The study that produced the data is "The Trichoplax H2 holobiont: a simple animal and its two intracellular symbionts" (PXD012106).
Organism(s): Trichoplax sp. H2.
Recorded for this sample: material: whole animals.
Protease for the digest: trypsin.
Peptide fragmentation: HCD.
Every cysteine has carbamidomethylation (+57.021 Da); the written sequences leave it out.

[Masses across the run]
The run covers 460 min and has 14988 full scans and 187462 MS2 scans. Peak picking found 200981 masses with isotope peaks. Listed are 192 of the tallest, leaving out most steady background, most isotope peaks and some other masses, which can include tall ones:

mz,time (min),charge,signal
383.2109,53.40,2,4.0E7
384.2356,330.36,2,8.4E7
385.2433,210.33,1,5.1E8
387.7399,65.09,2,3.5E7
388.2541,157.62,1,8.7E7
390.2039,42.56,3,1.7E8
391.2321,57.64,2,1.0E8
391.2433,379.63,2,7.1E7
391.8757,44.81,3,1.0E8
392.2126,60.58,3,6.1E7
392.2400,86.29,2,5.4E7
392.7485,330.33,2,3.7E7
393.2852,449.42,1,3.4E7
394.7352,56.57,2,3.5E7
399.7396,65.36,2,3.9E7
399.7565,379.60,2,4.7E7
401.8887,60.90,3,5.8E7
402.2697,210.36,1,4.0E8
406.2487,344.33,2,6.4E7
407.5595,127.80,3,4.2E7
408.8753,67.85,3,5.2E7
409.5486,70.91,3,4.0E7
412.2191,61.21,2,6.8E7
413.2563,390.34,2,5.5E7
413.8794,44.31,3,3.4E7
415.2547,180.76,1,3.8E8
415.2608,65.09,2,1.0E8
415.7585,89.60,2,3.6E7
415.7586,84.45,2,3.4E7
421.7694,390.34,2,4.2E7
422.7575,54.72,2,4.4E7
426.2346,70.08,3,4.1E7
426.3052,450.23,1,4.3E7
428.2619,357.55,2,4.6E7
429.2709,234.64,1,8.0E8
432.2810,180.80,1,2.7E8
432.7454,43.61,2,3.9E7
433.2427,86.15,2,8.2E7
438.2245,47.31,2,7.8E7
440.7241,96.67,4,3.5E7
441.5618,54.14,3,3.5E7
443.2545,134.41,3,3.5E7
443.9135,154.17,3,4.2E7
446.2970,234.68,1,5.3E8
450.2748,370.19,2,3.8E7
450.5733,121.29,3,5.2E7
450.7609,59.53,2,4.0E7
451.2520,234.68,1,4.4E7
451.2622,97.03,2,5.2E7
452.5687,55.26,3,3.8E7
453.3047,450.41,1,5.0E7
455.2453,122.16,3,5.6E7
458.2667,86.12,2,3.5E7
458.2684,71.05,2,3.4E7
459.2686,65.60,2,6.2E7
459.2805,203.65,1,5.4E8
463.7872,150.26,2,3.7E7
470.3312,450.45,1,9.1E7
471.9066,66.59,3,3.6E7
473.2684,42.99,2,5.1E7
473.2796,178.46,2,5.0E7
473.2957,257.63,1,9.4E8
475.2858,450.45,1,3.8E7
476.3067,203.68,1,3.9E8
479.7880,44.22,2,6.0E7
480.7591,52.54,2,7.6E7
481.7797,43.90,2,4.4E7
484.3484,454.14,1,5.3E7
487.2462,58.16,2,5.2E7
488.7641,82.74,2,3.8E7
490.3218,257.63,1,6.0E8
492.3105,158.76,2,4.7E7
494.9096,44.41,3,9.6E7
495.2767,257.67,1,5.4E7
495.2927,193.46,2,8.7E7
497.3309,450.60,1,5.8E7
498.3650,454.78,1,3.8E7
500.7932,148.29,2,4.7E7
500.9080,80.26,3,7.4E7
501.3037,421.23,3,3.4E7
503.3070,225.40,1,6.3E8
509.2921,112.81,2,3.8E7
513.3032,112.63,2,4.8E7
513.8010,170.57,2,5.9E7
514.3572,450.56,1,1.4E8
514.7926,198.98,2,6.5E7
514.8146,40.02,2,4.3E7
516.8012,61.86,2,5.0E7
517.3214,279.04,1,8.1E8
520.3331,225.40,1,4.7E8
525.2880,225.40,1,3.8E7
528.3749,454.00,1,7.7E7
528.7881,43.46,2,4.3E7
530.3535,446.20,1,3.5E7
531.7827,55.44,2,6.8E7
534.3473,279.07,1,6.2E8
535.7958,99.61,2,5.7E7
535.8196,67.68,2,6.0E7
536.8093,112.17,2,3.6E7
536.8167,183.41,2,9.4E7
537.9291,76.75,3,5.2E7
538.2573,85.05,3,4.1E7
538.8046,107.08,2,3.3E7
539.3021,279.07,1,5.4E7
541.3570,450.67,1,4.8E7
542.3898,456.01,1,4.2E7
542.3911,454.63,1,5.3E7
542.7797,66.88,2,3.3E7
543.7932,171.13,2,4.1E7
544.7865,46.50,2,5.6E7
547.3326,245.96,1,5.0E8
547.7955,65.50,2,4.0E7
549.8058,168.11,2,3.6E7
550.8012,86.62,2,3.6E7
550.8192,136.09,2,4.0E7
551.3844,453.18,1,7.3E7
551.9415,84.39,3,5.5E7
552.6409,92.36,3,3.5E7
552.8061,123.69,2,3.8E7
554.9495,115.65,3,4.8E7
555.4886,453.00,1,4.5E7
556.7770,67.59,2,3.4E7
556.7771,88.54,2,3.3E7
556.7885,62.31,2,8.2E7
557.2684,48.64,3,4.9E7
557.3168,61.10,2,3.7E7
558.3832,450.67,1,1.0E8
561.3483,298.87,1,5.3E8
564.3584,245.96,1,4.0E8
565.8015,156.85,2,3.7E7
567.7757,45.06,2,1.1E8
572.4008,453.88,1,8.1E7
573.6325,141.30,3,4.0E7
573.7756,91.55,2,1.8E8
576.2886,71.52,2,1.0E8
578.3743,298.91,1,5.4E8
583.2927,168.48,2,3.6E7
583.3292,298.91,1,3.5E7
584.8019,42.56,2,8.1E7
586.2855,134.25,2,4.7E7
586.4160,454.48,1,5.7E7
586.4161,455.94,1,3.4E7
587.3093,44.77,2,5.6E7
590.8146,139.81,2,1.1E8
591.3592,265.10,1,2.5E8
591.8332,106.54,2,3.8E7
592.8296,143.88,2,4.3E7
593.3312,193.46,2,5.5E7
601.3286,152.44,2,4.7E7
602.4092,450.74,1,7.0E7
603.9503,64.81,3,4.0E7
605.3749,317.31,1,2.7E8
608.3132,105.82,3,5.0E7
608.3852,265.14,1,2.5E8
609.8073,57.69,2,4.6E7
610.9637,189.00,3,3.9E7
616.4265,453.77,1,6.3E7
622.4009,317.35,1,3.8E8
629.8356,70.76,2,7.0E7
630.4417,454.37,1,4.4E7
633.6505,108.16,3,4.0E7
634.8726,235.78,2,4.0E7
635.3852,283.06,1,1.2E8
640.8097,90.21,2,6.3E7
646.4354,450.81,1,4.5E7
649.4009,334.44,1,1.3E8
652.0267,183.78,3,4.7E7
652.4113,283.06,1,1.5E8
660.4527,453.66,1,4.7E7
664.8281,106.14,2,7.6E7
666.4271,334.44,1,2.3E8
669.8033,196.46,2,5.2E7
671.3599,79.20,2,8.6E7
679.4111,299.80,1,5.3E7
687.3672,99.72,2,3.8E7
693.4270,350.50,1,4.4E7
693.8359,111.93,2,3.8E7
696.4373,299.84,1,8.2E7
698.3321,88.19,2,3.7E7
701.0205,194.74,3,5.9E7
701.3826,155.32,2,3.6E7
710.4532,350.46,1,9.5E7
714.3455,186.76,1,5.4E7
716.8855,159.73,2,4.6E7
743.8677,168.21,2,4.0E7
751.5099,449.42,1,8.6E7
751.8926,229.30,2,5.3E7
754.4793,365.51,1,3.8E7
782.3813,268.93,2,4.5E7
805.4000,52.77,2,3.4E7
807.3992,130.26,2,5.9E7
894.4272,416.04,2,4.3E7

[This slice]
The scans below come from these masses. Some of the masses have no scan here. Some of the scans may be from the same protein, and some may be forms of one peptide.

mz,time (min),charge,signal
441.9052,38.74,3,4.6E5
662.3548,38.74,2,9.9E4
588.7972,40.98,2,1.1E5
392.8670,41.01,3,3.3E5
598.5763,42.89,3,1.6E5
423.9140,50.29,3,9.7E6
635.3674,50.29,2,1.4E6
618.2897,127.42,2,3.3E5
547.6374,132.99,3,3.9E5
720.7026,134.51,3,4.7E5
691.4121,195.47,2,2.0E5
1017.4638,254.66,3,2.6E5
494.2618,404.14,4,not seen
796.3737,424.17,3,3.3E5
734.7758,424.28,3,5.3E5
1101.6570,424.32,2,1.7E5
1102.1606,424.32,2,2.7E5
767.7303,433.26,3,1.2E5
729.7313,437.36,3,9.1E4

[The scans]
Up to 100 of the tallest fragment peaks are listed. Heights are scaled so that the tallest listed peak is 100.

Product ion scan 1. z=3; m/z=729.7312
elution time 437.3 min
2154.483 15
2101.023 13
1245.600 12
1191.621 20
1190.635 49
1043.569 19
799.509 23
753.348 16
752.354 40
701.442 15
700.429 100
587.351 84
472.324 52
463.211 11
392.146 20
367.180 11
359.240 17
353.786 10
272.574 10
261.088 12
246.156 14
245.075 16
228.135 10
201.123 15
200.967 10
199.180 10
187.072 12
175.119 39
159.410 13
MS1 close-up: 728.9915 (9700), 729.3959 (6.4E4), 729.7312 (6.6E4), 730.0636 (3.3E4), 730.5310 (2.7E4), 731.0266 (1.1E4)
Fragment assignments: y1 (175.119); y2 (246.156); y3 (359.240); y4 (472.324); y5 (587.351); y6 (700.429); y7 (799.509); y9 (1043.569); y10 (1190.635); b7-H2O (752.354); b7-NH3 (753.348); internal GE (187.072); internal LN (228.135); internal DE (245.075); internal FDE (392.146)
Shortlist:
* ENGELNILIFDEVLDLIAR via the M+1 peak [95%]
Source protein: Cytoplasmic dynein 2 heavy chain 1 (TRIADDRAFT_22099, B3RS55, Trichoplax adhaerens)

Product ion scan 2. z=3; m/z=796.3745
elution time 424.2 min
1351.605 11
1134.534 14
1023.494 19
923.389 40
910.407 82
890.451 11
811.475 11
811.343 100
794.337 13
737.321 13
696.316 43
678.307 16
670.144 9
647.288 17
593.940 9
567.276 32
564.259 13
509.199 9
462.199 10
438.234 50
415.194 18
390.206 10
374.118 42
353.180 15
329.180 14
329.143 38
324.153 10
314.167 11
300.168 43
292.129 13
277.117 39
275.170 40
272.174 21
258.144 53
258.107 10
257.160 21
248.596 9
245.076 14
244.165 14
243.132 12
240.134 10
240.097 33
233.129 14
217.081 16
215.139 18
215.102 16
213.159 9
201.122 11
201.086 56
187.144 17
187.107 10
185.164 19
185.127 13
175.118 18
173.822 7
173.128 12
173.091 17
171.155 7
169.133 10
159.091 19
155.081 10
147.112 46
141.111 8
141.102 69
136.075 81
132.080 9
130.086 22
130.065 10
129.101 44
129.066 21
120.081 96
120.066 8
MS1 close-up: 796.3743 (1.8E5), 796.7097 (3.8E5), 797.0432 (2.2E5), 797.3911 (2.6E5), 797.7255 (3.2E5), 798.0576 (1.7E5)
Fragment assignments: y1 (147.112); y2 (275.170); y3 (438.234); y4 (567.276); y5 (696.316); y6 (811.343); y7 (910.407); y8 (1023.494); b2 (300.168); b3 (415.194); b5 (647.288); b6 (794.337); b7 (923.389); y1-H2O (129.101); y1-NH3 (130.086); y2-H2O (257.160); y2-NH3 (258.144); y5-H2O (678.307); y9-NH3 (1134.534); a2 (272.174); internal AE-CO (173.091); internal IA (185.127); internal LV-CO (185.164); internal VD-CO (187.107); internal AE (201.086); internal LV (213.159); internal VD (215.102); internal EI-CO (215.139); internal DT (217.081); internal EQ-H2O (240.097); internal EI (243.132); internal DE (245.076); internal EQ (258.107); internal FE (277.117); internal YQ (292.129); internal EIA (314.167); internal AEQ (329.143); internal DEE (374.118); imm(F) (120.081); imm(Y) (136.075); imm(W) (159.091)
Shortlist:
* IWDTMFEIAEQLVDEEYQK [99%]
Source protein: Cholesterol side-chain cleavage enzyme, mitochondrial (TRIADDRAFT_25150, B3RX38, Trichoplax adhaerens)

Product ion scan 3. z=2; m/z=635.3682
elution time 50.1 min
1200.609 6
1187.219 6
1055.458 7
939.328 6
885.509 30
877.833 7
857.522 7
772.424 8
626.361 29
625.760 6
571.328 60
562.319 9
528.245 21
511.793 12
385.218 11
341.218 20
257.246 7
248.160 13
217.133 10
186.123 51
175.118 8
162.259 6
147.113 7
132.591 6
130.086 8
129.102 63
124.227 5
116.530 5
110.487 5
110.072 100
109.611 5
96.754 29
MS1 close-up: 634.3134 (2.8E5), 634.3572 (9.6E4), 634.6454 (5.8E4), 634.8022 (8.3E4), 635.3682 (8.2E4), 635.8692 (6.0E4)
Fragment assignments: y1 (147.113); y2 (248.160); y3 (385.218); b8 (772.424); b9 (885.509); b10++ (511.793); b11++ (562.319); y1-H2O (129.102); y1-NH3 (130.086); a9 (857.522); precursor-H2O++ (626.361); imm(H) (110.072)
Shortlist:
* RGVTSGTLIHTK [90%]
Source protein: H15 domain-containing protein (TRIADDRAFT_53828, B3RQA0, Trichoplax adhaerens)

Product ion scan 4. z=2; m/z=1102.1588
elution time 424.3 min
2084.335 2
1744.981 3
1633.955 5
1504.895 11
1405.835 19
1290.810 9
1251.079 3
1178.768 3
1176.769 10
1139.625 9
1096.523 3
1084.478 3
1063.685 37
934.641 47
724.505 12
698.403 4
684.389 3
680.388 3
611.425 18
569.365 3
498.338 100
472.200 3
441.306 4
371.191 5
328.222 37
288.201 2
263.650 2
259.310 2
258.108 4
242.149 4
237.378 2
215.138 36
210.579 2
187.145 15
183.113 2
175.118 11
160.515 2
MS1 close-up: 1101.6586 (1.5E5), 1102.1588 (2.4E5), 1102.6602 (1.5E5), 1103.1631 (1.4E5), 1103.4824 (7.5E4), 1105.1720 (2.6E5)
Fragment assignments: y1 (175.118); y2 (288.201); y4 (498.338); y5 (611.425); y6 (724.505); y8 (934.641); y9 (1063.685); y10 (1176.769); y11 (1290.810); y12 (1405.835); y13 (1504.895); y14 (1633.955); b2 (215.138); b3 (328.222); b4 (441.306); b5 (569.365); b6 (698.403); b10 (1139.625); y15-NH3 (1744.981); b6-H2O (680.388); a2 (187.145); internal IQ (242.149); internal QE (258.108); internal IQE (371.191); internal QEVD (472.200)
Shortlist:
* TLIIQEVDNIEPILIPLLR via the M+1 peak [99%]
Source protein: Cytoplasmic dynein 2 heavy chain 1 (TRIADDRAFT_22099, B3RS55, Trichoplax adhaerens)

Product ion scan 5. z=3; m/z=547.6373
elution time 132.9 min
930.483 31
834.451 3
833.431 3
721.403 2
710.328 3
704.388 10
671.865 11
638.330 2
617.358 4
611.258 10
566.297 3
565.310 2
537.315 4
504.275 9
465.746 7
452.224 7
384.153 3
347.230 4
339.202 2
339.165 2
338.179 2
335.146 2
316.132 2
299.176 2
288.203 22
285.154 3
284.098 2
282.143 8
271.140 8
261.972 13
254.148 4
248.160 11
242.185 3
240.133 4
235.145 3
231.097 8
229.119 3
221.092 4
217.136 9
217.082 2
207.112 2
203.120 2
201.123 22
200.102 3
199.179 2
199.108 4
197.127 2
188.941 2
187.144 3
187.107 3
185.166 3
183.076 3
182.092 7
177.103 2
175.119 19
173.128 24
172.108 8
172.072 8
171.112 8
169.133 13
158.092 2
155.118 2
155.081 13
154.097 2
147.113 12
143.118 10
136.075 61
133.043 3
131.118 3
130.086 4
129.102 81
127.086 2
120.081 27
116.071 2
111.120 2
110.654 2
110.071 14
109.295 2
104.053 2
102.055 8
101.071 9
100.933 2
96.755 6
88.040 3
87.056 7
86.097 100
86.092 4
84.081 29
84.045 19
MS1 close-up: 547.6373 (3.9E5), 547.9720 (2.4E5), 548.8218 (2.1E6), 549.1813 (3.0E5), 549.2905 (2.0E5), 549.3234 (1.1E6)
Fragment assignments: y1 (175.119); y2 (288.203); y4 (504.275); y5 (617.358); y6 (704.388); y7 (833.431); y8 (930.483); y8++ (465.746); y12++ (671.865); y13++ (721.403); b2 (200.102); y1-NH3 (158.092); b2-H2O (182.092); b2-NH3 (183.076); b3-NH3 (282.143); b4-H2O (338.179); b4-NH3 (339.165); b5-H2O (452.224); b6-H2O (565.310); b6-NH3 (566.297); a1 (101.071); a2 (172.108); internal VGN (271.140); internal GNI (285.154); imm(E-H2O) (84.045); imm(K-NH3) (84.081); imm(L/I) (86.097); imm(N) (87.056); imm(E) (102.055)
Shortlist:
* QAVGNIKPESLSEIR [99%]
Source protein: Cytoplasmic dynein 2 heavy chain 1 (TRIADDRAFT_22099, B3RS55, Trichoplax adhaerens)

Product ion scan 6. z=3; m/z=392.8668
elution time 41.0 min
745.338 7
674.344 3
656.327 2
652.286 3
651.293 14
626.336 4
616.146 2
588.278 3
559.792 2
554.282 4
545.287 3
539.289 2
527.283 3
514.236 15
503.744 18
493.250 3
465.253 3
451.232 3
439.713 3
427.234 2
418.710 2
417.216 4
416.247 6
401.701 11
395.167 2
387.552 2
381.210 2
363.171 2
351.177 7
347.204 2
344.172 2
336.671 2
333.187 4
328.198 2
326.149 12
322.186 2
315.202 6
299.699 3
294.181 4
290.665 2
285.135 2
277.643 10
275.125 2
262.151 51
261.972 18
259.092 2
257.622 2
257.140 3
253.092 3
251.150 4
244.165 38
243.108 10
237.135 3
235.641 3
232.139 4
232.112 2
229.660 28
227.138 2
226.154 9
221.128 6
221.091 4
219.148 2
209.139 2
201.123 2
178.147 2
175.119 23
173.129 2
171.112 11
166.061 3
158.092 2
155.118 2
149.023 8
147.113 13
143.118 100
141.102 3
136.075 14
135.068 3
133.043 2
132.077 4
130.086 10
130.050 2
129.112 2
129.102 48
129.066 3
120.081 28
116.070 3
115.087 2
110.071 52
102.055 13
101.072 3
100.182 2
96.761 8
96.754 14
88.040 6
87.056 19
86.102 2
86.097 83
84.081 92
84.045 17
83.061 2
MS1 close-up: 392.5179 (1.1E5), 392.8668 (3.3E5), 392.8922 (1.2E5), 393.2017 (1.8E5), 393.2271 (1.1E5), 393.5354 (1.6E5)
Fragment assignments: y1 (175.119); y2 (262.151); y4 (514.236); y4++ (257.622); y5 (651.293); y5++ (326.149); y7++ (439.713); y9++ (503.744); b2 (171.112); y1-NH3 (158.092); a2 (143.118); internal GAN (243.108); imm(L/I) (86.097); imm(N) (87.056); imm(D) (88.040); imm(H) (110.071); imm(R) (129.112)
Shortlist:
* GLGANLHHDSR [99%]
Source protein: Cytoplasmic dynein 2 heavy chain 1 (TRIADDRAFT_22099, B3RS55, Trichoplax adhaerens)

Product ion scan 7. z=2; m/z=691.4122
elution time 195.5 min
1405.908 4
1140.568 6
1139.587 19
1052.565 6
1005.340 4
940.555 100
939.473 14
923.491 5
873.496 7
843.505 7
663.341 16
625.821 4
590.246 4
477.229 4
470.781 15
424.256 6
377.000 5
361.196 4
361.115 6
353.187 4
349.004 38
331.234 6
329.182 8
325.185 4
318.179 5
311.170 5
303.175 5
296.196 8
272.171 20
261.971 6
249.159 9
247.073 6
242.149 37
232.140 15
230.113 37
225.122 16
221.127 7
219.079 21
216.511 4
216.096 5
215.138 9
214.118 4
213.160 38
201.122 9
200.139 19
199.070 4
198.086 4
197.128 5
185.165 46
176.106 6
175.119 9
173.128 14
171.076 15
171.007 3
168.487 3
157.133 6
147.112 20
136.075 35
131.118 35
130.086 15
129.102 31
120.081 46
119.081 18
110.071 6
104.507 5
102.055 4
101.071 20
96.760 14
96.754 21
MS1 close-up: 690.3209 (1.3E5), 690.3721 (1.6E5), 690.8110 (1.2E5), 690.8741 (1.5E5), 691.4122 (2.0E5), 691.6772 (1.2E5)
Fragment assignments: y1 (175.119); y2 (232.140); y3 (303.175); y9 (843.505); y10 (940.555); y10++ (470.781); b2 (213.160); b3-H2O (296.196); b4-H2O (424.256); a2 (185.165); internal LAG (242.149); imm(Q) (101.071)
Shortlist:
* VITQPGGSLLLAGR [90%]
Source protein: Cytoplasmic dynein 2 heavy chain 1 (TRIADDRAFT_22099, B3RS55, Trichoplax adhaerens)

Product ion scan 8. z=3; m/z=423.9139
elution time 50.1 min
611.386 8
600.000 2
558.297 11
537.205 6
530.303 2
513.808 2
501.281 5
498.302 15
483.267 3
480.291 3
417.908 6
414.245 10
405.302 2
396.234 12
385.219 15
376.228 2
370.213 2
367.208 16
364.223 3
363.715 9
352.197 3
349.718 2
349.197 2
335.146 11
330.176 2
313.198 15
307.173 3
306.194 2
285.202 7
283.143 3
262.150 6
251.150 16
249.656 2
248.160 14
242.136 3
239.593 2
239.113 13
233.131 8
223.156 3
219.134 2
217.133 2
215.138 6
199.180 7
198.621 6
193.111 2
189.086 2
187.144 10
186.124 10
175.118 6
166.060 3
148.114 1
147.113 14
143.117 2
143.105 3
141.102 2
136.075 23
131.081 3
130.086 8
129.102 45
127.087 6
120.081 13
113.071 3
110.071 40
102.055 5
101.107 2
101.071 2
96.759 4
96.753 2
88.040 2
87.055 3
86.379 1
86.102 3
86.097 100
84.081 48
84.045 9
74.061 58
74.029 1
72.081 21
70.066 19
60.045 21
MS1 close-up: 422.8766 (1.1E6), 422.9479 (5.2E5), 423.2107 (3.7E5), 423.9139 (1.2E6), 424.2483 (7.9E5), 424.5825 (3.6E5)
The same neutral mass as scan 3, in a different charge state and at about the same time. Shared peaks include that scan's y1, y2 and y3.
Fragment assignments: y1 (147.113); y1++ (74.061); y2 (248.160); y3 (385.219); y3++ (193.111); y4 (498.302); y4++ (249.656); y5 (611.386); y5++ (306.194); b3 (313.198); b4 (414.245); b5 (501.281); b6 (558.297); b7++ (330.176); y1-H2O (129.102); y1-NH3 (130.086); y3-H2O (367.208); y4-H2O (480.291); y7-H2O++ (376.228); b4-H2O (396.234); b4-H2O++ (198.621); b5-H2O (483.267); b5-H2O++ (242.136); a3 (285.202); a6 (530.303); precursor-H2O+++ (417.908); internal TL-CO (187.144); internal TS (189.086); internal TL (215.138); internal IH-CO (223.156); internal HT (239.113); internal IH (251.150); internal IHT (352.197); imm(S) (60.045); imm(V) (72.081); imm(K-NH3) (84.081); imm(L/I) (86.097); imm(K) (101.107); imm(H) (110.071); y1 iso1 (148.114)
Shortlist:
* RGVTSGTLIHTK [99%]
Source protein: H15 domain-containing protein (TRIADDRAFT_53828, B3RQA0, Trichoplax adhaerens)

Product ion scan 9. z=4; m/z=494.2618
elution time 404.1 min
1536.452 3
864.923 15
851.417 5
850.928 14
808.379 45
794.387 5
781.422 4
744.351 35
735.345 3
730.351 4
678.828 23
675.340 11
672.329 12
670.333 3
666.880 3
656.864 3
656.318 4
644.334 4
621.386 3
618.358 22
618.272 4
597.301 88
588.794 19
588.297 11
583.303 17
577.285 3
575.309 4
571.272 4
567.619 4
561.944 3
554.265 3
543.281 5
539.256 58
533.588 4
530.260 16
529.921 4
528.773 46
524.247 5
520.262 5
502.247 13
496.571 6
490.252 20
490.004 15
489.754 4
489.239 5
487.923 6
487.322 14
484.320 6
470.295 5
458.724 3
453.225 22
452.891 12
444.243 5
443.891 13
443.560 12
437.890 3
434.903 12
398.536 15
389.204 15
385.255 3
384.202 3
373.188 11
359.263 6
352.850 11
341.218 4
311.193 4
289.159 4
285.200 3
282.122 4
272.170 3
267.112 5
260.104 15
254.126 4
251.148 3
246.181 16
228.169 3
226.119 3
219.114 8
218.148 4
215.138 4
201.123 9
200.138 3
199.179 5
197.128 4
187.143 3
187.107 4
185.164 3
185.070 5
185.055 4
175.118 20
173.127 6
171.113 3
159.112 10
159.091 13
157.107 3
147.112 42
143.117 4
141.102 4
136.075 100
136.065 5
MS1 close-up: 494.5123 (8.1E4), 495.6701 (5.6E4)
Fragment assignments: none made
Shortlist: no confident match

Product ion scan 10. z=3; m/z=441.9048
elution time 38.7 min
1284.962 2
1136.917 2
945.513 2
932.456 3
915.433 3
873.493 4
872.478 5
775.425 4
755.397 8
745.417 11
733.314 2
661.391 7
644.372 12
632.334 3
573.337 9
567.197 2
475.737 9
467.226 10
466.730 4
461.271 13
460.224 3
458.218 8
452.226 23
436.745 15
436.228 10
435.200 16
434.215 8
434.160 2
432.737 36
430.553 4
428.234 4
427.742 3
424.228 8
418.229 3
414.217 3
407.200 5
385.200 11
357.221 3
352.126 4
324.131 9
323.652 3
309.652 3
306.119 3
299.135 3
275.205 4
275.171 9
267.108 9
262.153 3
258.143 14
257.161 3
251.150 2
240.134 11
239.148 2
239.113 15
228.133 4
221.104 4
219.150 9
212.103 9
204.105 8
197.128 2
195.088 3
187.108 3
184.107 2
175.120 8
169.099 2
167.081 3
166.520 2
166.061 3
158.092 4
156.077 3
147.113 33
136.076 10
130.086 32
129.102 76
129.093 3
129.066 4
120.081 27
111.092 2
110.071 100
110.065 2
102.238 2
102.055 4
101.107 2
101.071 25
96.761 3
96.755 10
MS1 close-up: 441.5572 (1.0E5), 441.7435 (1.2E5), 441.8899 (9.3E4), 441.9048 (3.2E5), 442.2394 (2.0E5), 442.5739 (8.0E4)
Fragment assignments: y1 (147.113); y2 (275.171); y4 (461.271); y6 (661.391); y7 (775.425); y8 (872.478); y8++ (436.745); b4 (452.226); b9++ (475.737); y1-H2O (129.102); y1-NH3 (130.086); y2-H2O (257.161); y2-NH3 (258.143); y8-H2O++ (427.742); y8-NH3++ (428.234); b2-NH3 (169.099); b4-H2O (434.215); b4-NH3 (435.200); b6-NH3++ (323.652); b9-H2O (932.456); b9-H2O++ (466.730); b9-NH3++ (467.226); a1 (101.107); a4 (424.228); precursor-NH3+++ (436.228); internal PN-CO (184.107); internal SV (187.108); internal PN (212.103); internal VQ (228.133); internal EH-CO (239.113); internal EH (267.108); internal PNS (299.135); internal GEH-H2O (306.119); internal GEH (324.131); imm(Q) (101.071); imm(E) (102.055); imm(H) (110.071)
Shortlist:
* KGEHPNSLSVQK [99%]
Source protein: Cholesterol side-chain cleavage enzyme, mitochondrial (TRIADDRAFT_25150, B3RX38, Trichoplax adhaerens)

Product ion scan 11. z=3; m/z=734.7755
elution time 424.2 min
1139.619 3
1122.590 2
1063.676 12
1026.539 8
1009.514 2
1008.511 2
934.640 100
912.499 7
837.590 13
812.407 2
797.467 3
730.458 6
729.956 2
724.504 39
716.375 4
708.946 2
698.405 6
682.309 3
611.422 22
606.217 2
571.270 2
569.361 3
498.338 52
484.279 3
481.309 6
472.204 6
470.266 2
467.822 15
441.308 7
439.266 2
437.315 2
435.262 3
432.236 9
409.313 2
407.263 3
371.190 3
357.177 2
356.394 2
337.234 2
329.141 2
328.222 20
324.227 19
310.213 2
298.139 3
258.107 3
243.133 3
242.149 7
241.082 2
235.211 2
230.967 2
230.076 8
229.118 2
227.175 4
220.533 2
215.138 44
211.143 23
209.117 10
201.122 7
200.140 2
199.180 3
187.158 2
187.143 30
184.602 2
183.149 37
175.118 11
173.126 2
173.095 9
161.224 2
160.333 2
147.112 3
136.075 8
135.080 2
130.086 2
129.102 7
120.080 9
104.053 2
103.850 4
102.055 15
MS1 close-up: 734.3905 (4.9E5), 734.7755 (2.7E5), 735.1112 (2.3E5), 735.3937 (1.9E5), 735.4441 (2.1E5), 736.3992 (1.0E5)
Fragment assignments: y1 (175.118); y4 (498.338); y5 (611.422); y6 (724.504); y7 (837.590); y8 (934.640); y8++ (467.822); y9 (1063.676); b2 (215.138); b3 (328.222); b4 (441.308); b5 (569.361); b6 (698.405); b7 (797.467); b8 (912.499); b9 (1026.539); b10 (1139.619); y4-NH3 (481.309); b3-H2O (310.213); b9-NH3 (1009.514); b10-NH3 (1122.590); a2 (187.143); internal PI-CO (183.149); internal LI-CO (199.180); internal EV-CO (201.122); internal PI (211.143); internal LI (227.175); internal EV (229.118); internal DN (230.076); internal IQ (242.149); internal IE (243.133); internal QE (258.107); internal PIL (324.227); internal QEV (357.177); internal IQE (371.190); internal QEVD (472.204); imm(E) (102.055)
Shortlist:
* TLIIQEVDNIEPILIPLLR [99%]
Source protein: Cytoplasmic dynein 2 heavy chain 1 (TRIADDRAFT_22099, B3RS55, Trichoplax adhaerens)

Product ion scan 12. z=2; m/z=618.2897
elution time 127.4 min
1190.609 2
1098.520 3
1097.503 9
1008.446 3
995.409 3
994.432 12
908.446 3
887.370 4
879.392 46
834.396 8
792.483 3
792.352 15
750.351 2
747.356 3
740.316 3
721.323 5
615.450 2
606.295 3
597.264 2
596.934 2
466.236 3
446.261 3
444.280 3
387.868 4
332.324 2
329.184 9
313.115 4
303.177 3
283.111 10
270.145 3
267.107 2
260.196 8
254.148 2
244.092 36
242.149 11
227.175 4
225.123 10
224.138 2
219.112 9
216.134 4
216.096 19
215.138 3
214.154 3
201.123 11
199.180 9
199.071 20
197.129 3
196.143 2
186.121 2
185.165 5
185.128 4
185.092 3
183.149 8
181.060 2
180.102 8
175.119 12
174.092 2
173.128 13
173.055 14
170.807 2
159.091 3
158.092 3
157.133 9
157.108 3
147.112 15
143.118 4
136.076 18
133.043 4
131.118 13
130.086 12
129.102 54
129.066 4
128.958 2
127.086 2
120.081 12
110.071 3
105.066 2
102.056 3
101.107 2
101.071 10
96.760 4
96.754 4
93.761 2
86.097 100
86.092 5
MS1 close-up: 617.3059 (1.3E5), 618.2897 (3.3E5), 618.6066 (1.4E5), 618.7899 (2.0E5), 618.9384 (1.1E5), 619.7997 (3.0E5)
Fragment assignments: y1 (147.112); y2 (260.196); y4 (446.261); y7 (834.396); y8 (994.432); b2 (242.149); y1-H2O (129.102); y1-NH3 (130.086); b2-H2O (224.138); b2-NH3 (225.123); a2 (214.154); imm(L/I) (86.097); imm(Q) (101.071); imm(K) (101.107); imm(E) (102.056); imm(C(cam)) (133.043); imm(W) (159.091)
Shortlist:
* LQCSWDGEIK [99%]
Source protein: Cytoplasmic dynein 2 heavy chain 1 (TRIADDRAFT_22099, B3RS55, Trichoplax adhaerens)

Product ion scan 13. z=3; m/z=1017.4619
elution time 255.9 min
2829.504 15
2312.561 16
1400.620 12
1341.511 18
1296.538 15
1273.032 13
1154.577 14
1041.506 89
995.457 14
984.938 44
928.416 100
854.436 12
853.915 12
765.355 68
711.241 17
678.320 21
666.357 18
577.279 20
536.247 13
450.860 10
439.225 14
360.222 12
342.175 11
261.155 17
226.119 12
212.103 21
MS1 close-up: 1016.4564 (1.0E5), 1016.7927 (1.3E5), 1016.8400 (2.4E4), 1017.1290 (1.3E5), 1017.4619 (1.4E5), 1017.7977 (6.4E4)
Fragment assignments: none made
Shortlist: unidentified

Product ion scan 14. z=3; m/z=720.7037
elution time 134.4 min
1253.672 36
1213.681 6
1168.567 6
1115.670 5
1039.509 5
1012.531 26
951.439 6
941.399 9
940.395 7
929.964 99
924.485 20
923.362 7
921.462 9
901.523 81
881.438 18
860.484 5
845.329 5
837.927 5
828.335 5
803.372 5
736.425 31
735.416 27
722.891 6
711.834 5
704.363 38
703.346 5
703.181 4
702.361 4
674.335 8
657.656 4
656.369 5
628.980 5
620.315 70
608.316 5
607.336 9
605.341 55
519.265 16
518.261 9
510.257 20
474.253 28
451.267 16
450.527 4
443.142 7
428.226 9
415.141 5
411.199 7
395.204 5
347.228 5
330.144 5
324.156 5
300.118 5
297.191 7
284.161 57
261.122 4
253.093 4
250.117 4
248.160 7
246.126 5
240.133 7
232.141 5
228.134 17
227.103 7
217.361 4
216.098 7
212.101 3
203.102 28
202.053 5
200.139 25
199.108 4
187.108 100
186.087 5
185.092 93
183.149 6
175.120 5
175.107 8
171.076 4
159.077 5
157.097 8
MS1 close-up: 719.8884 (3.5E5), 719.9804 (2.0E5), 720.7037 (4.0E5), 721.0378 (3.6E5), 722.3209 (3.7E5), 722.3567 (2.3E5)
Fragment assignments: y1 (175.120); y2 (232.141); y3 (395.204); y5 (605.341); y8 (901.523); y8++ (451.267); y10 (1115.670); y13++ (722.891); y15++ (837.927); y16++ (881.438); y17++ (929.964); y17+++ (620.315); b2 (203.102); y17-NH3++ (921.462); b2-H2O (185.092); b3-H2O (284.161); a2 (175.107); internal AK (200.139); internal QS (216.098); internal PAK (297.191); internal PSD (300.118)
Shortlist:
* TTVPSDDQSNTLPAKPIYGR [99%]
Source protein: Cytoplasmic dynein 2 heavy chain 1 (TRIADDRAFT_22099, B3RS55, Trichoplax adhaerens)

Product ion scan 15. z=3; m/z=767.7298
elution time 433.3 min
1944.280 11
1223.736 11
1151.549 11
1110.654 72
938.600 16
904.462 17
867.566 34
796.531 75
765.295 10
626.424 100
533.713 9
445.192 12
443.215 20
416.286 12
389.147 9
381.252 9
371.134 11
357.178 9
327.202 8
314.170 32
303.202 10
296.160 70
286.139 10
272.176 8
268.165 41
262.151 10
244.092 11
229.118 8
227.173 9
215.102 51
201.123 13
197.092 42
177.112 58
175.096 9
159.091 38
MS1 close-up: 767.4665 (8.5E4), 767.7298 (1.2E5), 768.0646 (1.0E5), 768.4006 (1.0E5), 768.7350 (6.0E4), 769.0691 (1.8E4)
Fragment assignments: y3 (303.202); y4 (416.286); y6 (626.424); y8 (796.531); y9 (867.566); y10 (938.600); y12 (1110.654); y13 (1223.736); b2 (215.102); b3 (314.170); b4 (443.215); b2-H2O (197.092); b3-H2O (296.160); internal TV (201.123); internal LL (227.173); internal VE (229.118); internal GDA (244.092); internal GLP (268.165); internal IGD (286.139); internal IGDA (357.178); internal GLPL (381.252); internal TVED (445.192)
Shortlist:
* (ac)-ATVEDFMNQIGDAAGLPLLGVK [99%]
Source protein: Lysophospholipid acyltransferase 5 (TRIADDRAFT_57453, B3RZH4, Trichoplax adhaerens)

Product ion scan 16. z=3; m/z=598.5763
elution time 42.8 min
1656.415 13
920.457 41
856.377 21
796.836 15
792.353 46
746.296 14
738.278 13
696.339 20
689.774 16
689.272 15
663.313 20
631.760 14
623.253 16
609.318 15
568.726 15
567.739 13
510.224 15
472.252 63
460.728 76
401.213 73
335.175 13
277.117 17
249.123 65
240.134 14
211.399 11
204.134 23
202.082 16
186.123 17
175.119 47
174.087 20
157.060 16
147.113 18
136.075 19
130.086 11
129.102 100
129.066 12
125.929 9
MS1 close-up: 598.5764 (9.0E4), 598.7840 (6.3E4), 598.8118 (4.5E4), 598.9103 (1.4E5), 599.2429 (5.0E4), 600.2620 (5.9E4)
Fragment assignments: y1 (175.119); y3 (401.213); y4 (472.252); y5 (609.318); y6 (696.339); y7 (856.377); y8++ (510.224); y9++ (567.739); y10++ (631.760); y11++ (689.272); y12++ (746.296); y13++ (796.836); b2 (202.082); y10-NH3++ (623.253); a2 (174.087); imm(Y) (136.075); y11++ iso1 (689.774)
Shortlist:
* NSTNDQDYCSHAPER [99%]
Source protein: Uncharacterized protein (TRIADDRAFT_52521, B3RJ04, Trichoplax adhaerens)

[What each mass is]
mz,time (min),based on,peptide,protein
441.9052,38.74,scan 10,KGEHPNSLSVQK,"Cholesterol side-chain cleavage enzyme, mitochondrial (B3RX38)"
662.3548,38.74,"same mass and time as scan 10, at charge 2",KGEHPNSLSVQK,"Cholesterol side-chain cleavage enzyme, mitochondrial (B3RX38)"
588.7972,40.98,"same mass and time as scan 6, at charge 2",GLGANLHHDSR,Cytoplasmic dynein 2 heavy chain 1 (B3RS55)
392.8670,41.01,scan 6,GLGANLHHDSR,Cytoplasmic dynein 2 heavy chain 1 (B3RS55)
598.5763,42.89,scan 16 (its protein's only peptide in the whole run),NSTNDQDYCSHAPER,Uncharacterized protein (B3RJ04) (rests on one peptide)
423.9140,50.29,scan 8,RGVTSGTLIHTK,H15 domain-containing protein (B3RQA0)
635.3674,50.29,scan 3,RGVTSGTLIHTK,H15 domain-containing protein (B3RQA0)
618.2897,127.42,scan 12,LQCSWDGEIK,Cytoplasmic dynein 2 heavy chain 1 (B3RS55)
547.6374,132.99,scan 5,QAVGNIKPESLSEIR,Cytoplasmic dynein 2 heavy chain 1 (B3RS55)
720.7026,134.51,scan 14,TTVPSDDQSNTLPAKPIYGR,Cytoplasmic dynein 2 heavy chain 1 (B3RS55)
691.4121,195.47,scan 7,VITQPGGSLLLAGR,Cytoplasmic dynein 2 heavy chain 1 (B3RS55)
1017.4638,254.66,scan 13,not assigned,-
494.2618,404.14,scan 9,not assigned,-
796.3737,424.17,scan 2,IWDTMFEIAEQLVDEEYQK,"Cholesterol side-chain cleavage enzyme, mitochondrial (B3RX38)"
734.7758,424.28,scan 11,TLIIQEVDNIEPILIPLLR,Cytoplasmic dynein 2 heavy chain 1 (B3RS55)
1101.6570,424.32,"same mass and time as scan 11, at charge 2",TLIIQEVDNIEPILIPLLR,Cytoplasmic dynein 2 heavy chain 1 (B3RS55)
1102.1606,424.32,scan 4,TLIIQEVDNIEPILIPLLR via the M+1 peak,Cytoplasmic dynein 2 heavy chain 1 (B3RS55)
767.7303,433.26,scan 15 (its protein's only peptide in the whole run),(ac)-ATVEDFMNQIGDAAGLPLLGVK,Lysophospholipid acyltransferase 5 (B3RZH4) (rests on one peptide)
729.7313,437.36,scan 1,ENGELNILIFDEVLDLIAR via the M+1 peak,Cytoplasmic dynein 2 heavy chain 1 (B3RS55)

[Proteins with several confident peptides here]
- Scans 1, 4, 5, 6, 7, 11, 12 and 14: 7 peptides of Cytoplasmic dynein 2 heavy chain 1 (TRIADDRAFT_22099, B3RS55, Trichoplax adhaerens). These scans cover residues 2221-2231, 2603-2622, 2646-2664, 2668-2681, 3004-3018, 3336-3354 and 4217-4226 of its 4324 residues.
- Scans 2 and 10: 2 peptides of Cholesterol side-chain cleavage enzyme, mitochondrial (TRIADDRAFT_25150, B3RX38, Trichoplax adhaerens). These scans cover residues 189-207 and 291-302 of its 436 residues.